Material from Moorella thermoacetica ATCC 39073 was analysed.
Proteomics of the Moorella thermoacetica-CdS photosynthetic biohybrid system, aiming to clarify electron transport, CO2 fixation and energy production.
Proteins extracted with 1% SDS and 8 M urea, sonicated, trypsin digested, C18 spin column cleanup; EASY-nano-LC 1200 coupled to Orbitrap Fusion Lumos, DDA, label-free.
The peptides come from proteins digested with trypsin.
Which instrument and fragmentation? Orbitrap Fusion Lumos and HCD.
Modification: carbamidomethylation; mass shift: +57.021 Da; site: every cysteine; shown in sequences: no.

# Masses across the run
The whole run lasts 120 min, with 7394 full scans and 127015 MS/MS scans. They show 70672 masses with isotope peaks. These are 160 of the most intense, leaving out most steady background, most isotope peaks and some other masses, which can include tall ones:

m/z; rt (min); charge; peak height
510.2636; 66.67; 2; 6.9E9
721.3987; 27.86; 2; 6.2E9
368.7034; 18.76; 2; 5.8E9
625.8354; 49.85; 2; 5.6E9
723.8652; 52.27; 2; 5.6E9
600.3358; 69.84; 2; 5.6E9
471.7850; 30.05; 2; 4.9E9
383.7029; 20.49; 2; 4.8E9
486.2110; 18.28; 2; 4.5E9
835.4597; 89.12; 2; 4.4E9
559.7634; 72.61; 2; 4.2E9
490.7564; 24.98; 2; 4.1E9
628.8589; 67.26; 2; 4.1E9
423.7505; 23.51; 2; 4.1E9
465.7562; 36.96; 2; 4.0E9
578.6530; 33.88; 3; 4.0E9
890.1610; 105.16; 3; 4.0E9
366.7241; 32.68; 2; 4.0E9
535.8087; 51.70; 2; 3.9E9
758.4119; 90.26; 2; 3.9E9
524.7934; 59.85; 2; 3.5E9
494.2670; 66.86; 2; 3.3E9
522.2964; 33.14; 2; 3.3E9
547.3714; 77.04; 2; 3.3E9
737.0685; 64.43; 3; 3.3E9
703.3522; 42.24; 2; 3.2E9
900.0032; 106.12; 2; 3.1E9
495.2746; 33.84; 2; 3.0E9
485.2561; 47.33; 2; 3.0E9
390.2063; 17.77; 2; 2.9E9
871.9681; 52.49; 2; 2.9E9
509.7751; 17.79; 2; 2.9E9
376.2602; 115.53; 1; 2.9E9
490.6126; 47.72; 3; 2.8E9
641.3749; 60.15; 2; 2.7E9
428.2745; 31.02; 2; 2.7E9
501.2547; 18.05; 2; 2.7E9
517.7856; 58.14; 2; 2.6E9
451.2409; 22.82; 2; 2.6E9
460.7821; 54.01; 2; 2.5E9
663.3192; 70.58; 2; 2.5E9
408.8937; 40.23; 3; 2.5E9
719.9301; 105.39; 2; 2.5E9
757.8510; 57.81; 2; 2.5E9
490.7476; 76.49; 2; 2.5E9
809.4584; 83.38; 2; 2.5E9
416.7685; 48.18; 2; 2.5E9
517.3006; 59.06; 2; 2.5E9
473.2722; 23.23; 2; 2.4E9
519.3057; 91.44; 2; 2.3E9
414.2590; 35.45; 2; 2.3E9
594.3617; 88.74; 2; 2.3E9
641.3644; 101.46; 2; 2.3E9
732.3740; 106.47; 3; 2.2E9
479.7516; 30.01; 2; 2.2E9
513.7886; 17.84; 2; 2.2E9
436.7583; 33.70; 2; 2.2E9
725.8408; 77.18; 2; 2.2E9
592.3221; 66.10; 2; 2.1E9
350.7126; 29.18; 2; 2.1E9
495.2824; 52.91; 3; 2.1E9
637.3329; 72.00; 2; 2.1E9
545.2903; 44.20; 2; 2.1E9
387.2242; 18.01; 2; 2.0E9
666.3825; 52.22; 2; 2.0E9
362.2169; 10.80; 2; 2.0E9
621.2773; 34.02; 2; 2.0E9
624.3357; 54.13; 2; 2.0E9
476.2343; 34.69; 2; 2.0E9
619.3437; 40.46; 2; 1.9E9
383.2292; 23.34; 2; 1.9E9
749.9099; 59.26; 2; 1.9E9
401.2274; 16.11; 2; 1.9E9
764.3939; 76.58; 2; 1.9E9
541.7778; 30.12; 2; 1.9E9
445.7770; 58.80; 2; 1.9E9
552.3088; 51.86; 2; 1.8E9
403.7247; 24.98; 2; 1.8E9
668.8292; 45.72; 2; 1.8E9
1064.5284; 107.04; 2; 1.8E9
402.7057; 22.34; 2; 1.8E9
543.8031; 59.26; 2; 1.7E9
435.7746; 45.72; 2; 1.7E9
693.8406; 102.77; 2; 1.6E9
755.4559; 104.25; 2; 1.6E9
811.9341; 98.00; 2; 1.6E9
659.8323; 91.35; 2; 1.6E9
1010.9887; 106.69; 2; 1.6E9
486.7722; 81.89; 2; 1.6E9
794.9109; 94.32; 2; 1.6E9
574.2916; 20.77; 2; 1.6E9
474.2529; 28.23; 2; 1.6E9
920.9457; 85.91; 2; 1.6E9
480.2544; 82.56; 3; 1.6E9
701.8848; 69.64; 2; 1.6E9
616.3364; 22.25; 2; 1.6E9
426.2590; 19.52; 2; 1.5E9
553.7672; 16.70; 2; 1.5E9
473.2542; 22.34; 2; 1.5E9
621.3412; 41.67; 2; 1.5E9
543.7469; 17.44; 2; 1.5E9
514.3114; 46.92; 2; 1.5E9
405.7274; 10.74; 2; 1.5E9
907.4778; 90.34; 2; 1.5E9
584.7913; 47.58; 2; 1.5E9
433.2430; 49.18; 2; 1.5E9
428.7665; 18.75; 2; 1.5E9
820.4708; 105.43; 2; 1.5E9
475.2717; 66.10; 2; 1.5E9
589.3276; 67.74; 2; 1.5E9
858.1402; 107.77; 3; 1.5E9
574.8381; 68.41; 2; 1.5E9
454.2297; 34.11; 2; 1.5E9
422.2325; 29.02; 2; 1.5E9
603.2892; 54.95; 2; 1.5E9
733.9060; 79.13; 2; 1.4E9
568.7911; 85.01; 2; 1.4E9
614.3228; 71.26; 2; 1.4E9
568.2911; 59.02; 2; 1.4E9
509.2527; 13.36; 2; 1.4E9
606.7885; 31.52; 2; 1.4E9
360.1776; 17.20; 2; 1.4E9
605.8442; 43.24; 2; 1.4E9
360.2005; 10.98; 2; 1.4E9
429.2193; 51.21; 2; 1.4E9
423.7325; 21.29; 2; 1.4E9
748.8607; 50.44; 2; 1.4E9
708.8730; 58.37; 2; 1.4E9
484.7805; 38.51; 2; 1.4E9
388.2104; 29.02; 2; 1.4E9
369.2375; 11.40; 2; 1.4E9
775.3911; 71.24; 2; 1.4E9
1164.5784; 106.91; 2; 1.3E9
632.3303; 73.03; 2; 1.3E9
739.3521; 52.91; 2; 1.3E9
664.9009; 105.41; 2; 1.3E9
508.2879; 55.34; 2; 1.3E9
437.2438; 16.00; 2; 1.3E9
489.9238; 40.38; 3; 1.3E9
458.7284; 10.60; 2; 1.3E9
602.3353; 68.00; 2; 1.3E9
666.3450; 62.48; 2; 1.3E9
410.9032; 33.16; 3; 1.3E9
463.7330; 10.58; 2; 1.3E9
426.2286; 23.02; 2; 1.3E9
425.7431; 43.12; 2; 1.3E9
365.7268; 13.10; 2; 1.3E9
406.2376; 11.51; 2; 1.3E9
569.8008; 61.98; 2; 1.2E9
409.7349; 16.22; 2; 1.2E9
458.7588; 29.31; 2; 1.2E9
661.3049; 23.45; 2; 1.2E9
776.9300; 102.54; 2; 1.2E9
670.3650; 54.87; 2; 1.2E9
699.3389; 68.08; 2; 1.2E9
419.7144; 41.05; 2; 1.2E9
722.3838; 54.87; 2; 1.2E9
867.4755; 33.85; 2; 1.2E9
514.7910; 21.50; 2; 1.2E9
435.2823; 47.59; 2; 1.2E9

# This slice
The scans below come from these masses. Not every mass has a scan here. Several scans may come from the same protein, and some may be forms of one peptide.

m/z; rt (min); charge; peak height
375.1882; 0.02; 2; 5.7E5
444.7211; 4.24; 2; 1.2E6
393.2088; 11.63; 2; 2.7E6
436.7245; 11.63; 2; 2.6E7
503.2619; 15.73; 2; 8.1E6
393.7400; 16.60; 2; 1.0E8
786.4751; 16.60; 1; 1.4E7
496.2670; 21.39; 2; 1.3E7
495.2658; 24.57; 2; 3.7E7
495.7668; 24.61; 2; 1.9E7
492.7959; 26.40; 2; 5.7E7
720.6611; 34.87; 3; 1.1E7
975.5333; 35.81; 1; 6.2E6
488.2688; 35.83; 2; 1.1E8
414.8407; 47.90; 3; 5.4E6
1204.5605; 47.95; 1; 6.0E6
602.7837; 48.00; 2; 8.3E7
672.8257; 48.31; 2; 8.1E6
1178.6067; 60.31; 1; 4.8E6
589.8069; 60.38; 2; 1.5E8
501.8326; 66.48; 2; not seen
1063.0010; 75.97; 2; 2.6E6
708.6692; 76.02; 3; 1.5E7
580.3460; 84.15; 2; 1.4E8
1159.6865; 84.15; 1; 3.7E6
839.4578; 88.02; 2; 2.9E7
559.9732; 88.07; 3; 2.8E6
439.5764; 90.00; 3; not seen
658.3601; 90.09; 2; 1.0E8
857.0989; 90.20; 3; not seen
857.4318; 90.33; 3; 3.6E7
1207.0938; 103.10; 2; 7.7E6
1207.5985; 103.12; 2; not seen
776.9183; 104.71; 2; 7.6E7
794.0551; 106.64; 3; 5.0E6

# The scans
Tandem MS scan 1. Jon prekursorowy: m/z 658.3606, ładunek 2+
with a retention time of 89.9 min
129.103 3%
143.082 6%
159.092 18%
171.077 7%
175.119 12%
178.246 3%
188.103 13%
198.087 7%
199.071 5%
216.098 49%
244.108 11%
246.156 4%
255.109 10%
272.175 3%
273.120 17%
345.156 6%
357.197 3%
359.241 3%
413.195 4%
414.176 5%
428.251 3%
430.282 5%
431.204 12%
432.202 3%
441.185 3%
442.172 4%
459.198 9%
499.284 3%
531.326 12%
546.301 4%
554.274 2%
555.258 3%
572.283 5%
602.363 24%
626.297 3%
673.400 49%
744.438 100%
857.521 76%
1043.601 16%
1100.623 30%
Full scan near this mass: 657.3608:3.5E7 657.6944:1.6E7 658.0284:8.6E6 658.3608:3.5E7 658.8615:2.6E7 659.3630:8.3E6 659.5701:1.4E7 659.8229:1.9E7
Explained peaks: {"internal-AA": 143.082, "imm. W": 159.092, "y1": 175.119, "a2": 188.103, "b2-H2O": 198.087, "b2-NH3": 199.071, "b2": 216.098, "internal-GW": 244.108, "y2": 246.156, "b3-H2O": 255.109, "b3": 273.120, "internal-TGW": 345.156, "y3": 359.241, "y4": 430.282, "a4": 431.204, "b4-H2O": 441.185, "b4-NH3": 442.172, "b4": 459.198, "y5": 531.326, "b5-H2O": 554.274, "b5-NH3": 555.258, "b5": 572.283, "y6": 602.363, "b6-NH3": 626.297, "y7": 673.400, "y8": 744.438, "y9": 857.521, "y10": 1043.601, "y11": 1100.623}
Match: NTGWLAAATALAR
How sure: very high, 99%

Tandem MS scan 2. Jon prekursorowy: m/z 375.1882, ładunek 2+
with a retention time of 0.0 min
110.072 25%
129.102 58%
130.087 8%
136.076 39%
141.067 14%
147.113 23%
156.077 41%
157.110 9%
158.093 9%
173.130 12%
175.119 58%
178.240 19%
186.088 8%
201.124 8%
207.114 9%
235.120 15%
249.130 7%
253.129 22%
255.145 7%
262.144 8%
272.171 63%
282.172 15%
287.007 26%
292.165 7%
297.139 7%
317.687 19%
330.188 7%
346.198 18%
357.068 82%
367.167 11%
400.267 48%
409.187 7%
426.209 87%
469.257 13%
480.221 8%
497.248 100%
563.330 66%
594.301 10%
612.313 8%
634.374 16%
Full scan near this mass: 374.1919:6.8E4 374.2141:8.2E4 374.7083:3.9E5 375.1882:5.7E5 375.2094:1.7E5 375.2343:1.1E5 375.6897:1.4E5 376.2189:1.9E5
Explained peaks: {"imm. H": 110.072, "y1": 156.077, "y2-H2O": 235.120, "b5^2": 249.130, "y2": 253.129, "y6^2": 297.139, "b4-NH3": 409.187, "b4": 426.209, "b5-NH3": 480.221, "b5": 497.248, "b6": 594.301}
Match: RPGDAPH
How sure: high, 90%

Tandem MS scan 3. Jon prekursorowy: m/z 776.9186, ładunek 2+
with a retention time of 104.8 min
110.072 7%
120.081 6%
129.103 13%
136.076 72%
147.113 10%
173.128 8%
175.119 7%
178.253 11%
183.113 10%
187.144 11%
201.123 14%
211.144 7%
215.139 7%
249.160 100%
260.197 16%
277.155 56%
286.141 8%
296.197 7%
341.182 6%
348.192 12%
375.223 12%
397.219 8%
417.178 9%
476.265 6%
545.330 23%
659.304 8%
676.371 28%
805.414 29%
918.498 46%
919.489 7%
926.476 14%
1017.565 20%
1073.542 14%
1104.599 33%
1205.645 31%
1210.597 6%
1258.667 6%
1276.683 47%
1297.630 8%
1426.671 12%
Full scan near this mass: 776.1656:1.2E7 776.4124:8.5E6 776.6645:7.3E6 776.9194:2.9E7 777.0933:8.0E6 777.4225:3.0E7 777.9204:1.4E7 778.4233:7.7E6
Explained peaks: {"y1-H2O": 129.103, "imm. Y": 136.076, "y1": 147.113, "a2": 249.160, "y2": 260.197, "b2": 277.155, "internal-GLD": 286.141, "b3": 348.192, "y3": 375.223, "internal-MGLD": 417.178, "y5": 545.330, "y6": 676.371, "y7": 805.414, "y8": 918.498, "y9": 1017.565, "y10": 1104.599, "y11": 1205.645, "y12-H2O": 1258.667, "y12": 1276.683}
Match: YLATSVLEMGLDLK
How sure: very high, 99%

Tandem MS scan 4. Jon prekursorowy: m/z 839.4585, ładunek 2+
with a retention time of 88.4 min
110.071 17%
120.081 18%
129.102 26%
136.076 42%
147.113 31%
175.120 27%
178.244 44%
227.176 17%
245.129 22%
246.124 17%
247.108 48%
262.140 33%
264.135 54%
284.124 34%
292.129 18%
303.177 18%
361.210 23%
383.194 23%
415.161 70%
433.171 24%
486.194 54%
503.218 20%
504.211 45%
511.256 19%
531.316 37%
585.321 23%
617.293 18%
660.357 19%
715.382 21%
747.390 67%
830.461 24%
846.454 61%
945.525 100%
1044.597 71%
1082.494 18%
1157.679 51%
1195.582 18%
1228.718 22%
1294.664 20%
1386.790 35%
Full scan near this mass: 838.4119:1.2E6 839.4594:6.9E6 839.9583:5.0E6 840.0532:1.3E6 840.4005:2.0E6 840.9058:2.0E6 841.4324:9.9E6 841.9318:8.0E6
Explained peaks: {"y1-H2O": 129.102, "imm. Y": 136.076, "y1": 147.113, "y2": 262.140, "a2": 264.135, "b2": 292.129, "y3": 361.210, "b4-NH3": 433.171, "b5-NH3": 504.211, "y5": 531.316, "b6-NH3": 617.293, "y6": 660.357, "b7-H2O": 715.382, "y7": 747.390, "prec-H2O^2": 830.461, "y8": 846.454, "y9": 945.525, "y10": 1044.597, "y11": 1157.679, "y12": 1228.718, "y14": 1386.790}
Match: QYGTALVVVSEGLVDK
How sure: very high, 99%

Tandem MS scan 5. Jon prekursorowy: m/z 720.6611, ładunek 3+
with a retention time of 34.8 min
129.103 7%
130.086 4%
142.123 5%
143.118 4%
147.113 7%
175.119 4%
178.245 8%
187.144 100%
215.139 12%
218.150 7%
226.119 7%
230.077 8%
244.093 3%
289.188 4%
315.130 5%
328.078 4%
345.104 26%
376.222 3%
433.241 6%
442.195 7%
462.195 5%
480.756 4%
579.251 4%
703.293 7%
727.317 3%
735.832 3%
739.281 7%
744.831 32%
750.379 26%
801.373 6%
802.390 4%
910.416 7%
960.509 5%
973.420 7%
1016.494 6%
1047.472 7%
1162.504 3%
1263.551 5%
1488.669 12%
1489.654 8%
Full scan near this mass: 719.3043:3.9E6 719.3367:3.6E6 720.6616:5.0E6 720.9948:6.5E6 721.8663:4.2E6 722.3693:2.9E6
Explained peaks: {"y1-H2O": 129.103, "y1-NH3": 130.086, "y1": 147.113, "a2": 187.144, "b2": 215.139, "y2": 218.150, "internal-PQ": 226.119, "internal-DN": 230.077, "y3": 289.188, "internal-DND": 345.104, "y4": 376.222, "y5": 433.241, "internal-PQTD": 442.195, "internal-PGYGS": 462.195, "internal-PQTDH": 579.251, "y14-H2O^2": 735.832, "internal-PQTDHC": 739.281, "y14^2": 744.831, "y8": 750.379, "y15^2": 801.373, "y9": 910.416, "y18^2": 973.420, "y10": 1047.472, "y11": 1162.504, "y12": 1263.551, "y14": 1488.669, "b13-H2O": 1489.654}
Match: TIDNDLPQTDHCPGYGSAAK
How sure: very high, 99%

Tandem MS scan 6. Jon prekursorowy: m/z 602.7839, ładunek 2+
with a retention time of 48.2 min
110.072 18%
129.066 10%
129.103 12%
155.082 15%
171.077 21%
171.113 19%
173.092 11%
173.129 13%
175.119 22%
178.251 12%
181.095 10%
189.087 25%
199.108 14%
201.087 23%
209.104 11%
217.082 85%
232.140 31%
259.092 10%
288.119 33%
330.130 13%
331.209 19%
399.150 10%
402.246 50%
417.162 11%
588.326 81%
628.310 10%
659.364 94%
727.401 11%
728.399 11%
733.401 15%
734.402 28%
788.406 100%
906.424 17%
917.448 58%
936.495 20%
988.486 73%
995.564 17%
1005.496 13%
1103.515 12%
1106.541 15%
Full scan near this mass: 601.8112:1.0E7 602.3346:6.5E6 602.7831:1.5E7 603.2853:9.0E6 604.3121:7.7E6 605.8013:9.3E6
Explained peaks: {"internal-AV": 171.113, "internal-AE-CO": 173.092, "y1": 175.119, "a2": 189.087, "internal-AE": 201.087, "b2": 217.082, "y2": 232.140, "internal-EE": 259.092, "b3": 288.119, "internal-AEE": 330.130, "y3": 331.209, "b4-H2O": 399.150, "y4": 402.246, "b4": 417.162, "y5": 588.326, "y6": 659.364, "y7": 788.406, "y8": 917.448, "y9": 988.486, "y10": 1103.515}
Match: TDAEEAWAVGR
How sure: very high, 99%

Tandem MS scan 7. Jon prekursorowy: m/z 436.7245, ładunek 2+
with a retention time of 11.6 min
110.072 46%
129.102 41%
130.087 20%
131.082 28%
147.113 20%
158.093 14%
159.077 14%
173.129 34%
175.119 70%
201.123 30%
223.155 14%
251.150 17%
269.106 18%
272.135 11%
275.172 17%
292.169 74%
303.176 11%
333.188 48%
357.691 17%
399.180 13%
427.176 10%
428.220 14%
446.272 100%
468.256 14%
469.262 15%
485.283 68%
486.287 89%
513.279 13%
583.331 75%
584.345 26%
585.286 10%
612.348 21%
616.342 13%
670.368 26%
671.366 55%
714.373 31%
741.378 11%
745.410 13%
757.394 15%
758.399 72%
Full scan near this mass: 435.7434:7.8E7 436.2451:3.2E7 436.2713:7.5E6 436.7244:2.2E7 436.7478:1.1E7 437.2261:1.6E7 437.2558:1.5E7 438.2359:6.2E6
Explained peaks: {"imm. H": 110.072, "a2": 131.082, "y1-NH3": 158.093, "b2": 159.077, "y1": 175.119, "internal-HL-CO": 223.155, "internal-HL": 251.150, "internal-MH": 269.106, "y5^2": 292.169, "y3": 333.188, "y6^2": 357.691, "a4": 399.180, "b4": 427.176, "y4": 446.272, "y5": 583.331, "y6": 714.373}
Match: SAMHLASR
How sure: very high, 99%

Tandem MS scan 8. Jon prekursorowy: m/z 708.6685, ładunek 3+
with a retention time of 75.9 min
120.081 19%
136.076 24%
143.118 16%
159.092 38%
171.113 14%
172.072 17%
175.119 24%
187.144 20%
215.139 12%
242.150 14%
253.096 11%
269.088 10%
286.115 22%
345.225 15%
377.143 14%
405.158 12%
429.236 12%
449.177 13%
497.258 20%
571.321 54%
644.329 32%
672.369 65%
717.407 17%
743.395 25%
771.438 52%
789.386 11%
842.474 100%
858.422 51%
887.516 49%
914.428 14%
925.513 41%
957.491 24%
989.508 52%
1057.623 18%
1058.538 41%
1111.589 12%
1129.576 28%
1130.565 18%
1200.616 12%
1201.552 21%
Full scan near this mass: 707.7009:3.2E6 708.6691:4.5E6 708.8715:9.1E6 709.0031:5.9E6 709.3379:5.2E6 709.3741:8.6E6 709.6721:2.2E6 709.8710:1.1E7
Explained peaks: {"imm. F": 120.081, "imm. Y": 136.076, "b2": 172.072, "y1": 175.119, "b3-NH3": 269.088, "b3": 286.115, "internal-FND": 377.143, "b4": 449.177, "y4": 497.258, "y5": 644.329, "y6": 743.395, "y7": 858.422, "y8": 957.491, "y9": 1058.538, "y10": 1129.576, "y11": 1200.616}
Match: NGNYVFNDAATVDVFGHQR
How sure: very high, 99%
Probable second peptide in the scan: GLAWM[+15.9949]AVTPEGIR [z=2] - b2 171.113, b3 242.150, y3 345.225, y5 571.321, y6 672.369, y7 771.438, y8 842.474, y9 989.508

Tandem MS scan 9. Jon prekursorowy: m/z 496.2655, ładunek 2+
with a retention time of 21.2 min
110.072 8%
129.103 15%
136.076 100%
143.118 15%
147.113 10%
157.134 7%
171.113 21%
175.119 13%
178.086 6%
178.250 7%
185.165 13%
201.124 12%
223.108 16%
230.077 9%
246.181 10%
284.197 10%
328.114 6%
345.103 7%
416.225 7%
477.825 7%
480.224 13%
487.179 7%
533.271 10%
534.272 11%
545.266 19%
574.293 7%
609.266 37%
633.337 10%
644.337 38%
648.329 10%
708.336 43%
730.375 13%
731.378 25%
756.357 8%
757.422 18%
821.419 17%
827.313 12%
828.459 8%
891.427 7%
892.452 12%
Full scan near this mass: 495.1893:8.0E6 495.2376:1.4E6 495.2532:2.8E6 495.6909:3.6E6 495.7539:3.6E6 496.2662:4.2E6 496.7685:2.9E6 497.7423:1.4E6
Explained peaks: {"a2": 143.118, "b2": 171.113, "y1": 175.119, "b3": 284.197, "y4-CH4SO": 416.225, "y4": 480.224, "y5-CH4SO": 545.266, "y5": 609.266, "y6-CH4SO": 644.337, "y6": 708.336, "y7-CH4SO": 757.422, "y7": 821.419, "y8-CH4SO": 828.459, "y8": 892.452}
Match: VAIVETM[+15.9949]GR
How sure: very high, 99%

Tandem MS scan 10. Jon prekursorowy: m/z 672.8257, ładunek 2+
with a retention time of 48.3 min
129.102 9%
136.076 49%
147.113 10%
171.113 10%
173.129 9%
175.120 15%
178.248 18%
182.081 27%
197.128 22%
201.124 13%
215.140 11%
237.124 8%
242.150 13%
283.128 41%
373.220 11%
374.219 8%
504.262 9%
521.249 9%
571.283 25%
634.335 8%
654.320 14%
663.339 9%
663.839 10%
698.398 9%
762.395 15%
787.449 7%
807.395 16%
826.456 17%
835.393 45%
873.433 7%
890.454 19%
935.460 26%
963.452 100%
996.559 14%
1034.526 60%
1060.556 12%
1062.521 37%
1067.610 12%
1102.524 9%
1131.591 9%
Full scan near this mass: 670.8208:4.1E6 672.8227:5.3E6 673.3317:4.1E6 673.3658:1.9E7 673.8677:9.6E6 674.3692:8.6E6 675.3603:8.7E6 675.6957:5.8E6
Explained peaks: {"imm. Y": 136.076, "internal-VT-CO": 173.129, "y1": 182.081, "internal-VT": 201.124, "y2": 283.128, "b5": 571.283, "b6-H2O": 654.320, "a7": 807.395, "b7": 835.393, "a8": 935.460, "b8": 963.452, "a9": 1034.526, "b9": 1062.521}
Match: RLEGDTYQVTY
How sure: very high, 99%

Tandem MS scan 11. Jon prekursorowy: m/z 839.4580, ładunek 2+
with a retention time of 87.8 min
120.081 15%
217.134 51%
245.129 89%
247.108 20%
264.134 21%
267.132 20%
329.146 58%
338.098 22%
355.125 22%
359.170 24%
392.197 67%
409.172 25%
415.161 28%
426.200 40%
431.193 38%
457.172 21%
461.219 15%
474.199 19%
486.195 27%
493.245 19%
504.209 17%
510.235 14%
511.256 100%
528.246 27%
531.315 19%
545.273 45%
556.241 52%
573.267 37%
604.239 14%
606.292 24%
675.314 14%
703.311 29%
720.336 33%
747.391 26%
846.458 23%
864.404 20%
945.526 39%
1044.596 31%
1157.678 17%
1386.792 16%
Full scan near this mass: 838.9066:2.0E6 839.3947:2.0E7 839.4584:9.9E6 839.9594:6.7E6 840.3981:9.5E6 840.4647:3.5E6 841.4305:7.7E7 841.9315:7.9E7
Same precursor as scan 4. Shared peaks include scan 4's y5, y7, y8, y9, y10, y11 and y14.
Explained peaks: {"a2": 264.134, "b5-NH3": 504.209, "y5": 531.315, "y7": 747.391, "y8": 846.458, "y9": 945.526, "y10": 1044.596, "y11": 1157.678, "y14": 1386.792}
Match: QYGTALVVVSEGLVDK
How sure: high, 90%

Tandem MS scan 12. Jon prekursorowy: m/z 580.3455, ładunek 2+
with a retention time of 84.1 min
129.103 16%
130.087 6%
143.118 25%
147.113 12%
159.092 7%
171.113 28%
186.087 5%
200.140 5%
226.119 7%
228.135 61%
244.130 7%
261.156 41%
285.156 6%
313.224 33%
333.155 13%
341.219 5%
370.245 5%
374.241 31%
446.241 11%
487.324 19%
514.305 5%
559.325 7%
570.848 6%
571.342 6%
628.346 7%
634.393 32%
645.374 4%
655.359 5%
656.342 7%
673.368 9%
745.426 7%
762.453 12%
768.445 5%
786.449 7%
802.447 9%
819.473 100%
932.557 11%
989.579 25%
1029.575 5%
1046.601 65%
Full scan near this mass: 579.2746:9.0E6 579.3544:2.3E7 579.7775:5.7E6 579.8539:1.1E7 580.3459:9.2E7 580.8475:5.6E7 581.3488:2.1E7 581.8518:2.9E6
Explained peaks: {"y1-H2O": 129.103, "y1-NH3": 130.087, "a2": 143.118, "y1": 147.113, "b2": 171.113, "internal-GQ": 186.087, "a3": 200.140, "b3": 228.135, "y2-NH3": 244.130, "y2": 261.156, "internal-GGLG": 285.156, "a4": 313.224, "internal-GQF": 333.155, "b4": 341.219, "y3": 374.241, "internal-LGQF": 446.241, "y4": 487.324, "prec-H2O^2": 571.342, "y5": 634.393, "a7": 645.374, "b7-H2O": 655.359, "b7-NH3": 656.342, "b7": 673.368, "y6-NH3": 745.426, "y6": 762.453, "b8-H2O": 768.445, "b8": 786.449, "y7-NH3": 802.447, "y7": 819.473, "y8": 932.557, "y9": 989.579, "y10-NH3": 1029.575, "y10": 1046.601}
Match: LGGLGQFLLNK
How sure: very high, 99%

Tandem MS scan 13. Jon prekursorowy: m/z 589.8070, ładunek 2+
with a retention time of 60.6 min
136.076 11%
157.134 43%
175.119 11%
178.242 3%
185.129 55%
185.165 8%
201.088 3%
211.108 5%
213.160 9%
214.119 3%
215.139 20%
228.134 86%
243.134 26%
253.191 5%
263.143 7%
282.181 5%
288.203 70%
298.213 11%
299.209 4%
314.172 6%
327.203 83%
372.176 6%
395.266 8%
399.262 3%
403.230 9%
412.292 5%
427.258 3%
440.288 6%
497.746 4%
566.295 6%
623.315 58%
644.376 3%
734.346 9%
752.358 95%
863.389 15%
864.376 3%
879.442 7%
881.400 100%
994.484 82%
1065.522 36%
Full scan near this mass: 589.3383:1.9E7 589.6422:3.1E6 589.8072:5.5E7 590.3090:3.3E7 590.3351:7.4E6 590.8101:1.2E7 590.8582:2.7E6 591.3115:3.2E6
Explained peaks: {"imm. Y": 136.076, "a2": 157.134, "y1": 175.119, "b2": 185.129, "internal-LE-CO": 215.139, "internal-LE": 243.134, "y2": 288.203, "b3": 298.213, "internal-ALE": 314.172, "internal-LEE": 372.176, "a4": 399.262, "y3": 403.230, "b4": 427.258, "y8^2": 497.746, "y4": 566.295, "y5": 623.315, "y6-H2O": 734.346, "y6": 752.358, "y7-H2O": 863.389, "y7-NH3": 864.376, "y7": 881.400, "y8": 994.484, "y9": 1065.522}
Match: LALEEGYDLR
How sure: very high, 99%

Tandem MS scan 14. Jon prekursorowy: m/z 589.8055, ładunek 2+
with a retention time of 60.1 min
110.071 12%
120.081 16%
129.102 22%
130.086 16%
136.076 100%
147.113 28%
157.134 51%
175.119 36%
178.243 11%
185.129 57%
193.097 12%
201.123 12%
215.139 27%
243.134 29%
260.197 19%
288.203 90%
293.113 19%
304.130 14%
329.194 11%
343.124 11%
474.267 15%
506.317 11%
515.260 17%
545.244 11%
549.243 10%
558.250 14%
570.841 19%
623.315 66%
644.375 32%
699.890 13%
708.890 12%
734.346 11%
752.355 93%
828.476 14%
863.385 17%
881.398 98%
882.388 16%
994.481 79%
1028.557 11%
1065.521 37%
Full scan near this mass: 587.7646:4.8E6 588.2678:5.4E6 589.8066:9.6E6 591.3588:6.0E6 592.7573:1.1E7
Same precursor as scan 13 and at about the same time. The peaks in common include that scan's b2, y1, y2, y5, y6, y7, y8 and y9.
Explained peaks: {"imm. Y": 136.076, "a2": 157.134, "y1": 175.119, "b2": 185.129, "internal-LE-CO": 215.139, "internal-LE": 243.134, "y2": 288.203, "y5": 623.315, "y6-H2O": 734.346, "y6": 752.355, "y7-H2O": 863.385, "y7": 881.398, "y8": 994.481, "y9": 1065.521}
Match: LALEEGYDLR
How sure: very high, 99%

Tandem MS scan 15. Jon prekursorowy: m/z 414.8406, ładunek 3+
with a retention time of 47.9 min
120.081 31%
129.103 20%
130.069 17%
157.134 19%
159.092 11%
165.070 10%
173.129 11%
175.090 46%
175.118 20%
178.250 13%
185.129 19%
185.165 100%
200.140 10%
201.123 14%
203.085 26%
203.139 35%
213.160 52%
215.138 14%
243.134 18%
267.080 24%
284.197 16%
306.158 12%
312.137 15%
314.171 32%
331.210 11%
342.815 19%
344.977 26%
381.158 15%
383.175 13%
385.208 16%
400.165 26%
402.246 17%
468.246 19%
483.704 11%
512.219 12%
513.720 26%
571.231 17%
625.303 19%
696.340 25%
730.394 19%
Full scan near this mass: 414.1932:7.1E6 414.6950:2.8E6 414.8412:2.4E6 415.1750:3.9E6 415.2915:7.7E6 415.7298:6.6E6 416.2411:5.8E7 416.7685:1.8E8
Explained peaks: {"imm. W": 159.092, "y1": 175.118, "y3": 331.210, "y9^3": 342.815, "y10^3": 381.158, "y4": 402.246, "y9^2": 513.720, "y10^2": 571.231}
Match: TDAEEAWAVGR with a calcium ion in place of two protons (+37.947 Da) (unlocalised)
How sure: low, 40%

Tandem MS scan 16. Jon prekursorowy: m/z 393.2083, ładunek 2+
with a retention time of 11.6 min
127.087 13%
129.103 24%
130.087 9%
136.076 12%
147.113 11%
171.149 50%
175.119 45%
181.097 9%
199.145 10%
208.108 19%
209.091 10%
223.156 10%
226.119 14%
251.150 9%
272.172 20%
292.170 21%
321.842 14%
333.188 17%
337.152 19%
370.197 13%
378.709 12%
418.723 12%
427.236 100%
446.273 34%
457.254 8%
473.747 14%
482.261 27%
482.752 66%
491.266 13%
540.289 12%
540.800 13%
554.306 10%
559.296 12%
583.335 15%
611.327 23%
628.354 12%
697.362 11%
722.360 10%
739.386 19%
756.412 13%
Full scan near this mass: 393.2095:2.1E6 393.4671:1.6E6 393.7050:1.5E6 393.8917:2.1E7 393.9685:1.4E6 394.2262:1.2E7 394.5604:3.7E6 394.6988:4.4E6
Against scan 7, the neutral mass is about 87.03 Da lighter. The two peak together, so the shorter may have broken off the longer in the ion source. The peaks in common include that scan's y1, y3, y4, y5 and y5^2.
Explained peaks: {"y1": 175.119, "y5^2": 292.170, "y3": 333.188, "y4": 446.273, "y5": 583.335}
Match: AMHLASR
How sure: high, 95%

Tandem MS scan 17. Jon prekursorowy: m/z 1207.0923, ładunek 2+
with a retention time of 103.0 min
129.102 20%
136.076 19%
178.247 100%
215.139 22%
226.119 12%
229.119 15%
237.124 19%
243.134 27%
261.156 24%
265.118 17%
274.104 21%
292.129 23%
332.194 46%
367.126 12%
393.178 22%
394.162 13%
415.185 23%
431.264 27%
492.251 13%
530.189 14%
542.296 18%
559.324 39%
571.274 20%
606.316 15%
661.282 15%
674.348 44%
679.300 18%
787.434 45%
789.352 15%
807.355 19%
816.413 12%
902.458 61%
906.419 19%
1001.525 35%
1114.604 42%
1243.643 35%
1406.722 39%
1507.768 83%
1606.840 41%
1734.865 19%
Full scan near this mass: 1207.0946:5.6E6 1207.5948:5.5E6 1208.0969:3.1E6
Explained peaks: {"y1-H2O": 129.102, "imm. Y": 136.076, "a2": 215.139, "internal-DL": 229.119, "internal-TY-CO": 237.124, "b2": 243.134, "y2": 261.156, "internal-TY": 265.118, "internal-GDT": 274.104, "internal-YQ": 292.129, "y3": 332.194, "internal-TYQ": 393.178, "internal-TYE": 394.162, "b4": 415.185, "y4": 431.264, "y5-NH3": 542.296, "y5": 559.324, "b6-H2O": 661.282, "y6": 674.348, "b6": 679.300, "y7": 787.434, "b7-H2O": 789.352, "b7": 807.355, "y8": 902.458, "b8": 906.419, "y9": 1001.525, "y10": 1114.604, "y11": 1243.643, "y12": 1406.722, "y13": 1507.768, "y14": 1606.840}
Match: LEGDTYQVTYELVDLDQVANK
How sure: very high, 99%

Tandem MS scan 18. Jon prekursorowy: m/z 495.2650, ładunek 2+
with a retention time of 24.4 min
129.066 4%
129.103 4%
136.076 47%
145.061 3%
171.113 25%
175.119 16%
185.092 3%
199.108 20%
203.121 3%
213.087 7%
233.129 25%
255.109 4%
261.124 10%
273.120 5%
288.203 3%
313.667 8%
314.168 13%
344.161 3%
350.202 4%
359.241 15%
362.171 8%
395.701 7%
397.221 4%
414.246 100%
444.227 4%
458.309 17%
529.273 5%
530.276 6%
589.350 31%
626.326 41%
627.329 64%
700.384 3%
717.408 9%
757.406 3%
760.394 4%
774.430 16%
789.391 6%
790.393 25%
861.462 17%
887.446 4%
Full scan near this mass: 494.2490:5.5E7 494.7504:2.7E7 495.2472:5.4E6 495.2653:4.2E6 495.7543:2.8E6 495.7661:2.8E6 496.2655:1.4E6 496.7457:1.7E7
Explained peaks: {"b2": 129.066, "y1": 175.119, "b4-H2O": 255.109, "b4": 273.120, "y2": 288.203, "y3": 359.241, "y4": 458.309, "y5": 589.350, "y6-NH3": 700.384, "y6": 717.408, "y7-NH3": 757.406, "y7": 774.430, "y8": 861.462}
Match: GASGQMVAIR
How sure: very high, 99%
Probable second peptide in the scan: TPYPDPAAR [z=2] - b2 199.108, b3 362.171, y4 414.246, y5 529.273, y6 626.326, y7 789.391

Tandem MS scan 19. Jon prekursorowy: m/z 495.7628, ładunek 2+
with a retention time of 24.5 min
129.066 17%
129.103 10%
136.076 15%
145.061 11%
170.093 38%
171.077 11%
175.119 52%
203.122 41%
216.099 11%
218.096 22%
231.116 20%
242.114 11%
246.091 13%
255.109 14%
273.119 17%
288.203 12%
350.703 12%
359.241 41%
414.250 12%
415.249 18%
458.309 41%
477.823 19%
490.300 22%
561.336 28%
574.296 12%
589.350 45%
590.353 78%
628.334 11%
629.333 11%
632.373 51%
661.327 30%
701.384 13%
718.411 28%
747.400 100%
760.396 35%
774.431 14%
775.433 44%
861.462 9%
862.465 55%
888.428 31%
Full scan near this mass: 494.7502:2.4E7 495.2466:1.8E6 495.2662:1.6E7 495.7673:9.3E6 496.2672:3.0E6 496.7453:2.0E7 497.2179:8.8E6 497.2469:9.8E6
Explained peaks: {"b2": 129.066, "y1": 175.119, "b3": 216.099, "b4-H2O": 255.109, "b4": 273.119, "y2": 288.203, "y3": 359.241, "y4": 458.309, "y5": 589.350, "y5 M+1": 590.353, "y7": 774.431, "y7 M+1": 775.433, "y8": 861.462, "y8 M+1": 862.465}
Match: GASGQMVAIR picked at isotope +1
How sure: very high, 99%

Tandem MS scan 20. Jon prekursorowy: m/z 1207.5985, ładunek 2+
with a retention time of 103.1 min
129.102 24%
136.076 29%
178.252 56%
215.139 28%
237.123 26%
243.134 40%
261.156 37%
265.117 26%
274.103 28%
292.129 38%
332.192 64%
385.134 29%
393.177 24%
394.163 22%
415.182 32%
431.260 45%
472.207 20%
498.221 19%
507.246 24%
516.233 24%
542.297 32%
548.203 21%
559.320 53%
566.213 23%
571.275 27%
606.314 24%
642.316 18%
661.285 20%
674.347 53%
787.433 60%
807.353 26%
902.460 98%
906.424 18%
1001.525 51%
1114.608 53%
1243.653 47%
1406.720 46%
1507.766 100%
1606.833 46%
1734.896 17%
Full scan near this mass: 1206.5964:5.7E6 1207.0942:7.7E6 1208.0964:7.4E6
Explained peaks: {"y1-H2O": 129.102, "imm. Y": 136.076, "a2": 215.139, "internal-TY-CO": 237.123, "b2": 243.134, "y2": 261.156, "internal-TY": 265.117, "internal-GDT": 274.103, "internal-YQ": 292.129, "y3": 332.192, "internal-TYQ": 393.177, "internal-TYE": 394.163, "b4": 415.182, "y4": 431.260, "internal-DLDQ": 472.207, "b5-H2O": 498.221, "internal-TYEL": 507.246, "b5": 516.233, "y5-NH3": 542.297, "y5": 559.320, "b6-H2O": 661.285, "y6": 674.347, "y7": 787.433, "b7": 807.353, "y8": 902.460, "b8": 906.424, "y9": 1001.525, "y10": 1114.608, "y11": 1243.653, "y12": 1406.720, "y13": 1507.766, "y14": 1606.833, "y15": 1734.896}
Match: LEGDTYQVTYELVDLDQVANK picked at isotope +1
How sure: very high, 99%

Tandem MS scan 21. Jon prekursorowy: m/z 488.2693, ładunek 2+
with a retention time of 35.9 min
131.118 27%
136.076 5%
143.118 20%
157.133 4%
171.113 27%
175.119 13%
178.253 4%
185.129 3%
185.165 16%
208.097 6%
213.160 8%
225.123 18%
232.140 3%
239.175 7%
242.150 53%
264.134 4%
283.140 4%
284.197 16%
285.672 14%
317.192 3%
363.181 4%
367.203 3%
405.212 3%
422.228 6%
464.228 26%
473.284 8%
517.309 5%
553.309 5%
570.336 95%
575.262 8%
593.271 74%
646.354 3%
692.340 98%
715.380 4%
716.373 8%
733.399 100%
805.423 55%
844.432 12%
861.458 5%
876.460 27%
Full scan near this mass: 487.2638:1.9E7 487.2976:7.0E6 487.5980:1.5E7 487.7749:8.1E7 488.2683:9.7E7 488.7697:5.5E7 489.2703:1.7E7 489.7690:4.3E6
Relative to scan 9, this peptide measures about 15.99 Da lighter. Recurring here: that scan's b2, b3 and y1. Moved by the same mass: scan 9's y4 to 464.228, y5 to 593.271, y6 to 692.340, y7 to 805.423, y8 to 876.460.
Explained peaks: {"a2": 143.118, "internal-AI-CO": 157.133, "b2": 171.113, "y1": 175.119, "internal-AI": 185.129, "internal-IV-CO": 185.165, "internal-IV": 213.160, "y2": 232.140, "b3": 284.197, "y3": 363.181, "y4": 464.228, "y5-H2O": 575.262, "y5": 593.271, "y6": 692.340, "y7": 805.423, "y8": 876.460}
Match: VAIVETMGR
How sure: very high, 99%
Probable second peptide in the scan: LQYPANIR [z=2] - b2 242.150, b3 405.212, y4 473.284, y5 570.336, y6 733.399, y7 861.458

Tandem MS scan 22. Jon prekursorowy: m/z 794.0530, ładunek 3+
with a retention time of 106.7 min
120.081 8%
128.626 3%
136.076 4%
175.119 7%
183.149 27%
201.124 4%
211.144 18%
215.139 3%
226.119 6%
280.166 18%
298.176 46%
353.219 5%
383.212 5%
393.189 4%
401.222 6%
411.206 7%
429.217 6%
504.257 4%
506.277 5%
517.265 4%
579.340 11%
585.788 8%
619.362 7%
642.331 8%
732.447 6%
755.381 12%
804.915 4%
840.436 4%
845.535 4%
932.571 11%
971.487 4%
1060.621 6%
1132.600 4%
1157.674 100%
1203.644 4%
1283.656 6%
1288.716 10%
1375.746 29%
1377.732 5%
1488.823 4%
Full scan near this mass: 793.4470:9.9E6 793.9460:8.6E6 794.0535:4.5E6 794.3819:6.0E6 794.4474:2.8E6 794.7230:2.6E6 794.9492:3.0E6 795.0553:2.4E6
Explained peaks: {"imm. F": 120.081, "imm. Y": 136.076, "b9^2": 504.257, "b10^2": 585.788, "b11^2": 642.331, "b13^2": 755.381, "b14^2": 804.915, "b15^2": 840.436, "b17^2": 971.487, "b11": 1283.656}
Match: RPGDAPHYIYLPEVAFDMAAF
How sure: high, 90%

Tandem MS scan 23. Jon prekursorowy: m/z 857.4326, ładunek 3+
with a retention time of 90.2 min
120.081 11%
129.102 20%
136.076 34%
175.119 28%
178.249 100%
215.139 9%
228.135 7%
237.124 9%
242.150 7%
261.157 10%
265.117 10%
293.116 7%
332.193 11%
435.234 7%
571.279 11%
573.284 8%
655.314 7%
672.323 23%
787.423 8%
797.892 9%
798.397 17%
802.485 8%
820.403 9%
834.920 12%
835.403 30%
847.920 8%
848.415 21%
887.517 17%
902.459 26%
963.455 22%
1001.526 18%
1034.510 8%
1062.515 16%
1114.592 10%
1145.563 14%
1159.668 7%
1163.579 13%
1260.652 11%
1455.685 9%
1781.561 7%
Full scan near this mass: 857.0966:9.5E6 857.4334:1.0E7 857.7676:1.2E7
Explained peaks: {"y1-H2O": 129.102, "imm. Y": 136.076, "internal-QV": 228.135, "internal-TY-CO": 237.124, "y2": 261.157, "internal-TY": 265.117, "internal-YE": 293.116, "y3": 332.193, "b5": 571.279, "b10-H2O^2": 573.284, "b6-NH3": 655.314, "b6": 672.323, "y7": 787.423, "b7": 835.403, "y8": 902.459, "b8": 963.455, "y9": 1001.526, "b9": 1062.515, "y10": 1114.592, "b10-H2O": 1145.563, "b10": 1163.579, "b12": 1455.685}
Match: RLEGDTYQVTYELVDLDQVANK picked at isotope +1
How sure: very high, 99%

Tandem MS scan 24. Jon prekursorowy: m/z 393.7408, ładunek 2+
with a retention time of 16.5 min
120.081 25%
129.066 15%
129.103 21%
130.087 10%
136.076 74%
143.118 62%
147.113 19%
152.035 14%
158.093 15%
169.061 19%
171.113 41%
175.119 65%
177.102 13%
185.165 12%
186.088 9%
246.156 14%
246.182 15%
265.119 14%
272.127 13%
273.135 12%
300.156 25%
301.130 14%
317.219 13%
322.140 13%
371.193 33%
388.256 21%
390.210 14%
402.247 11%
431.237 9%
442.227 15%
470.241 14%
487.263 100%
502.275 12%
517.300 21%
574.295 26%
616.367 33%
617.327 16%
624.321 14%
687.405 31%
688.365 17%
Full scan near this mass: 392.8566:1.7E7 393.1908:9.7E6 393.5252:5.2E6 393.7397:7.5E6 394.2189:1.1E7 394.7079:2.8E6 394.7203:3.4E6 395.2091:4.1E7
Explained peaks: {"y1-H2O": 129.103, "y1-NH3": 130.087, "a2": 143.118, "y1": 147.113, "b2": 171.113, "y2": 246.182, "internal-EAA": 272.127, "internal-AVE": 300.156, "y3": 317.219, "internal-AVEA": 371.193, "y4": 388.256, "y5": 517.300, "y6": 616.367, "y7": 687.405}
Match: VAVEAAVK
How sure: very high, 99%

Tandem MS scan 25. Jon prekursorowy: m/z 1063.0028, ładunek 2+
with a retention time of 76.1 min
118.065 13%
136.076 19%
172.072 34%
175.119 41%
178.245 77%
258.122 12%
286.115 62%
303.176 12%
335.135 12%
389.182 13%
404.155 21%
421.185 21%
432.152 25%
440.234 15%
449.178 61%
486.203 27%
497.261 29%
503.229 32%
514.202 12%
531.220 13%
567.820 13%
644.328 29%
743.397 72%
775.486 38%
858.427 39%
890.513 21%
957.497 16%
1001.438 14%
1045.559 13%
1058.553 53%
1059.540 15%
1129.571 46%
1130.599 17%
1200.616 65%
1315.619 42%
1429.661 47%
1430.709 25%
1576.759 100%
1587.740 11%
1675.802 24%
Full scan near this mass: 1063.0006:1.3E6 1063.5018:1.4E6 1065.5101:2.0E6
Explained peaks: {"imm. Y": 136.076, "b2": 172.072, "y1": 175.119, "a3": 258.122, "b3": 286.115, "y2": 303.176, "internal-GNY": 335.135, "a4": 421.185, "b4-NH3": 432.152, "y3": 440.234, "b4": 449.178, "y4": 497.261, "b5-NH3": 531.220, "y5": 644.328, "y6": 743.397, "y7": 858.427, "y8": 957.497, "y9": 1058.553, "y10": 1129.571, "y11": 1200.616, "y12": 1315.619, "y13": 1429.661, "y14": 1576.759, "y15": 1675.802}
Match: NGNYVFNDAATVDVFGHQR picked at isotope +1
How sure: very high, 99%

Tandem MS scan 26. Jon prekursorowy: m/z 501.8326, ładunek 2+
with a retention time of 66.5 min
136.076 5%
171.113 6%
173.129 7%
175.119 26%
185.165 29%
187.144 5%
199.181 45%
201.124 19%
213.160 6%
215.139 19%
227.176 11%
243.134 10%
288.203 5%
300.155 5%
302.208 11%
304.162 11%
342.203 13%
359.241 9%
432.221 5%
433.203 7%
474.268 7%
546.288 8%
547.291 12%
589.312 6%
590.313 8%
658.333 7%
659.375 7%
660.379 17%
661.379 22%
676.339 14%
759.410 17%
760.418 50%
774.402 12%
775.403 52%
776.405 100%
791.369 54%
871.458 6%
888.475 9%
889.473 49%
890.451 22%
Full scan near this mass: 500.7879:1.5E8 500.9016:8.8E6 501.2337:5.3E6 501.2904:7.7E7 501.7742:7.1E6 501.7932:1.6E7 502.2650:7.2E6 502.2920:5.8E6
Explained peaks: none
Match: not identified
A peptide near this m/z would explain some peaks: LLDLIEER [z=2] - y1 175.119, b2 227.176, y2 304.162, b3 342.203, y3 433.203, y4 546.288, y5 659.375, y6 774.402

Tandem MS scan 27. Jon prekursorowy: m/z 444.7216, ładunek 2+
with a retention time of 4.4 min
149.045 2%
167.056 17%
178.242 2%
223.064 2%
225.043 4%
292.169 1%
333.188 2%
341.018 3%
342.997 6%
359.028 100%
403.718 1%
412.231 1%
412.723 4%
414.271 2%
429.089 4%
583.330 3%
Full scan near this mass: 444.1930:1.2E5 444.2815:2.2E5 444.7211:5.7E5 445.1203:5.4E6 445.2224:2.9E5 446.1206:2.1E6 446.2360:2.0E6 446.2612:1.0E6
Compared with scan 7, this peptide measures about 15.99 Da heavier. Recurring here: scan 7's y3, y5 and y5^2.
Explained peaks: {"y5^2": 292.169, "y3": 333.188, "prec-CH4SO^2": 412.723, "y5": 583.330}
Match: SAM[+15.9949]HLASR
How sure: high, 90%

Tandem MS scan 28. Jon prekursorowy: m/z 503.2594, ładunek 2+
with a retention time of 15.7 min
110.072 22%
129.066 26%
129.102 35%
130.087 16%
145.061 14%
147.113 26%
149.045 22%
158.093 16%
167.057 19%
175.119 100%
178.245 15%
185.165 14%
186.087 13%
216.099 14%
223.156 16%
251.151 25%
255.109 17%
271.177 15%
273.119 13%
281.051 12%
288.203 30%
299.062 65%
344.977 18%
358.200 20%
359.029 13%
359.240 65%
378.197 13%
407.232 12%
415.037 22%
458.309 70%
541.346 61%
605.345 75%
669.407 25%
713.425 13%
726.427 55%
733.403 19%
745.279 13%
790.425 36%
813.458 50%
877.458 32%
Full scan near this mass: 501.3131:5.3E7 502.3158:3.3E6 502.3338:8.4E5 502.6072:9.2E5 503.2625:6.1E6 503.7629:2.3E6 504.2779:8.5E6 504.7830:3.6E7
Against scan 18, this peptide measures about 15.99 Da heavier. Recurring here: that scan's b2, b4, y1, y2, y3 and y4. Shifted by that mass: scan 18's y5 to 605.345, y6 to 733.403, y7 to 790.425, y8 to 877.458.
Explained peaks: {"b2": 129.066, "internal-SG": 145.061, "y1-NH3": 158.093, "y1": 175.119, "internal-GQ": 186.087, "b3": 216.099, "b4-H2O": 255.109, "y2-NH3": 271.177, "b4": 273.119, "y2": 288.203, "y3": 359.240, "y4": 458.309, "y5-CH4SO": 541.346, "y5": 605.345, "y6-CH4SO": 669.407, "y7-CH4SO": 726.427, "y6": 733.403, "y7": 790.425, "y8-CH4SO": 813.458, "y8": 877.458}
Match: GASGQM[+15.9949]VAIR
How sure: very high, 99%

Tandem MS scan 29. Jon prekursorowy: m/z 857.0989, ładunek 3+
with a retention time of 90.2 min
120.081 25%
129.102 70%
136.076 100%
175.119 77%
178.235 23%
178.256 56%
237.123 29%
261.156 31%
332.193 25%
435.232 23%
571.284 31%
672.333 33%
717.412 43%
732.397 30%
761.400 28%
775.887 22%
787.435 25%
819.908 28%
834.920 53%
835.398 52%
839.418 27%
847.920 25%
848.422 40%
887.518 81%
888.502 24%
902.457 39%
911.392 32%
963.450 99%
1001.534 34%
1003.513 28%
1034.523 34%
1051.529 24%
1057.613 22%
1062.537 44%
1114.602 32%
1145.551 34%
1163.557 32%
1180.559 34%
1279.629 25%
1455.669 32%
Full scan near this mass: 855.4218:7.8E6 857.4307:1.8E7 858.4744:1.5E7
Compared with scan 17, the neutral mass is about 156.10 Da heavier. Recurring here: scan 17's y2, y3, y7, y8, y9 and y10. Shifted by that mass: that scan's b4 to 571.284 (b5 here), b6 to 835.398 (b7 here), b7 to 963.450 (b8 here), b8 to 1062.537 (b9 here).
Explained peaks: {"y1-H2O": 129.102, "imm. Y": 136.076, "y2": 261.156, "y3": 332.193, "b5": 571.284, "b6": 672.333, "b13-H2O^2": 775.887, "y7": 787.435, "b7": 835.398, "y8": 902.457, "b8": 963.450, "y9": 1001.534, "a9": 1034.523, "b9": 1062.537, "y10": 1114.602, "b10-H2O": 1145.551, "b10": 1163.557, "b12": 1455.669}
Match: RLEGDTYQVTYELVDLDQVANK
How sure: very high, 99%

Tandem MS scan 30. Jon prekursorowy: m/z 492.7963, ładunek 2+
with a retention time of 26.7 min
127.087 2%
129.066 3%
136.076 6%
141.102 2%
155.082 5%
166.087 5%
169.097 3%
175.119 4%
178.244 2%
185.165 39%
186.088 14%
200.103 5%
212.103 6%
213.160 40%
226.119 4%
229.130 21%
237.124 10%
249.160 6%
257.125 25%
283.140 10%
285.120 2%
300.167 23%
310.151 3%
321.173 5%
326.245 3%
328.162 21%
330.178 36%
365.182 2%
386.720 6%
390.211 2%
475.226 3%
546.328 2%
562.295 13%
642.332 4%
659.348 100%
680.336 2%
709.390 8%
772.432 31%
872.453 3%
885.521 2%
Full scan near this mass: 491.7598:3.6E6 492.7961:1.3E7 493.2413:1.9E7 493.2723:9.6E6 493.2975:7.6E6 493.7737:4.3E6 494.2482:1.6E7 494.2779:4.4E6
Explained peaks: {"internal-PA-CO": 141.102, "internal-PA": 169.097, "y1": 175.119, "a2": 185.165, "b2": 213.160, "y6-H2O^2": 321.173, "b3": 326.245, "y6^2": 330.178, "y7^2": 386.720, "y3": 390.211, "y5": 562.295, "y6": 659.348, "y7": 772.432, "y8": 885.521}
Match: VILPATSQR
How sure: very high, 99%

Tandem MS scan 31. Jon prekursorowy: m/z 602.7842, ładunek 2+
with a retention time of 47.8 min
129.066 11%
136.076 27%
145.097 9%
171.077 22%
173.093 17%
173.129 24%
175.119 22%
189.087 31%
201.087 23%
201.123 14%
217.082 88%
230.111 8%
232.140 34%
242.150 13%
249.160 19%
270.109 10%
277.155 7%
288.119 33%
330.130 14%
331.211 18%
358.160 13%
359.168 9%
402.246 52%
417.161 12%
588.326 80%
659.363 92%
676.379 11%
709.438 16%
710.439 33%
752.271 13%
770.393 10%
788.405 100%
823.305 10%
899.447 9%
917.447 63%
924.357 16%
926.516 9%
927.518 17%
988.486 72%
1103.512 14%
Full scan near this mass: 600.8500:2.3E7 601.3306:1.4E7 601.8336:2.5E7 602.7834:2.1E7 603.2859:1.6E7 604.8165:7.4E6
The same precursor as scan 6 and at about the same time. The peaks in common include that scan's y3, y4, y5, y6, y7, y8, y9 and y10.
Explained peaks: {"internal-AE-CO": 173.093, "y1": 175.119, "a2": 189.087, "internal-AE": 201.087, "b2": 217.082, "y2": 232.140, "b3-H2O": 270.109, "b3": 288.119, "internal-AEE": 330.130, "y3": 331.211, "y4": 402.246, "b4": 417.161, "y5": 588.326, "y6": 659.363, "y7-H2O": 770.393, "y7": 788.405, "y8": 917.447, "y9": 988.486, "y10": 1103.512}
Match: TDAEEAWAVGR
How sure: very high, 99%

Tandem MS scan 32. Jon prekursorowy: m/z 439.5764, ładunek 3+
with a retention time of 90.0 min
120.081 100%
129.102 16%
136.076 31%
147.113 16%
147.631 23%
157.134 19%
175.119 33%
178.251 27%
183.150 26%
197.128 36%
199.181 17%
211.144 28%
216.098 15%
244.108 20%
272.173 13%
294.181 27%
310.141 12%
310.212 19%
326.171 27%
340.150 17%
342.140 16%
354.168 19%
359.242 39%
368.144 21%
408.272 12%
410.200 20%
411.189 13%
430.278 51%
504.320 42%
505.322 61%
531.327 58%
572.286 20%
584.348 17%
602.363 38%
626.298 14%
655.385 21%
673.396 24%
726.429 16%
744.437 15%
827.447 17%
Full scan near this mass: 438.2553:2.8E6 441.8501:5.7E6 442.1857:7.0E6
Explained peaks: {"y1": 175.119, "b2": 216.098, "y3": 359.242, "y4": 430.278, "y5": 531.327, "b5": 572.286, "y6-H2O": 584.348, "y6": 602.363, "b6-NH3": 626.298, "y7-H2O": 655.385, "y7": 673.396, "y8-H2O": 726.429, "y8": 744.437}
Match: NTGWLAAATALAR picked at isotope +1
How sure: very high, 99%

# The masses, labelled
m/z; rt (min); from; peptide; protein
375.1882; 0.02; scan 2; RPGDAPH; pfp
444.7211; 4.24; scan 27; SAM[+15.9949]HLASR; pfp
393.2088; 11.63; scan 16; AMHLASR; pfp
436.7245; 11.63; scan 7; SAMHLASR; pfp
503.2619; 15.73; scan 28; GASGQM[+15.9949]VAIR; pfp
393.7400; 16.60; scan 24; VAVEAAVK; pfp
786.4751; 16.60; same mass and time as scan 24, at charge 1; VAVEAAVK; pfp
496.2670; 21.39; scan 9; VAIVETM[+15.9949]GR; pfp
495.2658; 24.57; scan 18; GASGQMVAIR; pfp
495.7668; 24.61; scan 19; GASGQMVAIR picked at isotope +1; pfp
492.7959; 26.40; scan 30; VILPATSQR; pfp
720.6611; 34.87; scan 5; TIDNDLPQTDHCPGYGSAAK; pfp
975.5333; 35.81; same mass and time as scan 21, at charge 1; VAIVETMGR; pfp
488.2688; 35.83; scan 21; VAIVETMGR; pfp
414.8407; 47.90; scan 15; TDAEEAWAVGR with a calcium ion in place of two protons (+37.947 Da); the site is not settled (only a guess); pfp, if the peptide is right
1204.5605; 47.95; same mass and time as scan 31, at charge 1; TDAEEAWAVGR; pfp
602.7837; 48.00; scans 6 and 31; TDAEEAWAVGR; pfp
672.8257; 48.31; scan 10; RLEGDTYQVTY; pfp
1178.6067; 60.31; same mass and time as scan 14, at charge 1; LALEEGYDLR; pfp
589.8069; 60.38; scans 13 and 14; LALEEGYDLR; pfp
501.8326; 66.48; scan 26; unlabelled; -
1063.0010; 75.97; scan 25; NGNYVFNDAATVDVFGHQR picked at isotope +1; pfp
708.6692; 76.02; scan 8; NGNYVFNDAATVDVFGHQR; pfp
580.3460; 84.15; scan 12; LGGLGQFLLNK; pfp
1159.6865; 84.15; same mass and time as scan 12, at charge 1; LGGLGQFLLNK; pfp
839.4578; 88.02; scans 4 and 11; QYGTALVVVSEGLVDK; pfp
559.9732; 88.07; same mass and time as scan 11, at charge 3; QYGTALVVVSEGLVDK; pfp
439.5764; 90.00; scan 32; NTGWLAAATALAR picked at isotope +1; pfp
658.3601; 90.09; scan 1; NTGWLAAATALAR; pfp
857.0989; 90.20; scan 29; RLEGDTYQVTYELVDLDQVANK; pfp
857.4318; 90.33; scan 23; RLEGDTYQVTYELVDLDQVANK picked at isotope +1; pfp
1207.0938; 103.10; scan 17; LEGDTYQVTYELVDLDQVANK; pfp
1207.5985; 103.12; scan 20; LEGDTYQVTYELVDLDQVANK picked at isotope +1; pfp
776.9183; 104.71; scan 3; YLATSVLEMGLDLK; pfp
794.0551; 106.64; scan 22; RPGDAPHYIYLPEVAFDMAAF; pfp

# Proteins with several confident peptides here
- Scans 1, 2, 3, 4, 5, 6, 7, 8, 9, 10, 11, 12, 13, 14, 16, 17, 18, 19, 20, 21, 22, 23, 24, 25, 27, 28, 29, 30, 31 and 32: 19 peptides of Pyrophosphate--fructose 6-phosphate 1-phosphotransferase (pfp, Q2RJ41). These scans cover residues 121-130, 137-170, 178-199, 201-221, 231-276 and 287-354 of its 409 residues. Scan 15 may belong here too.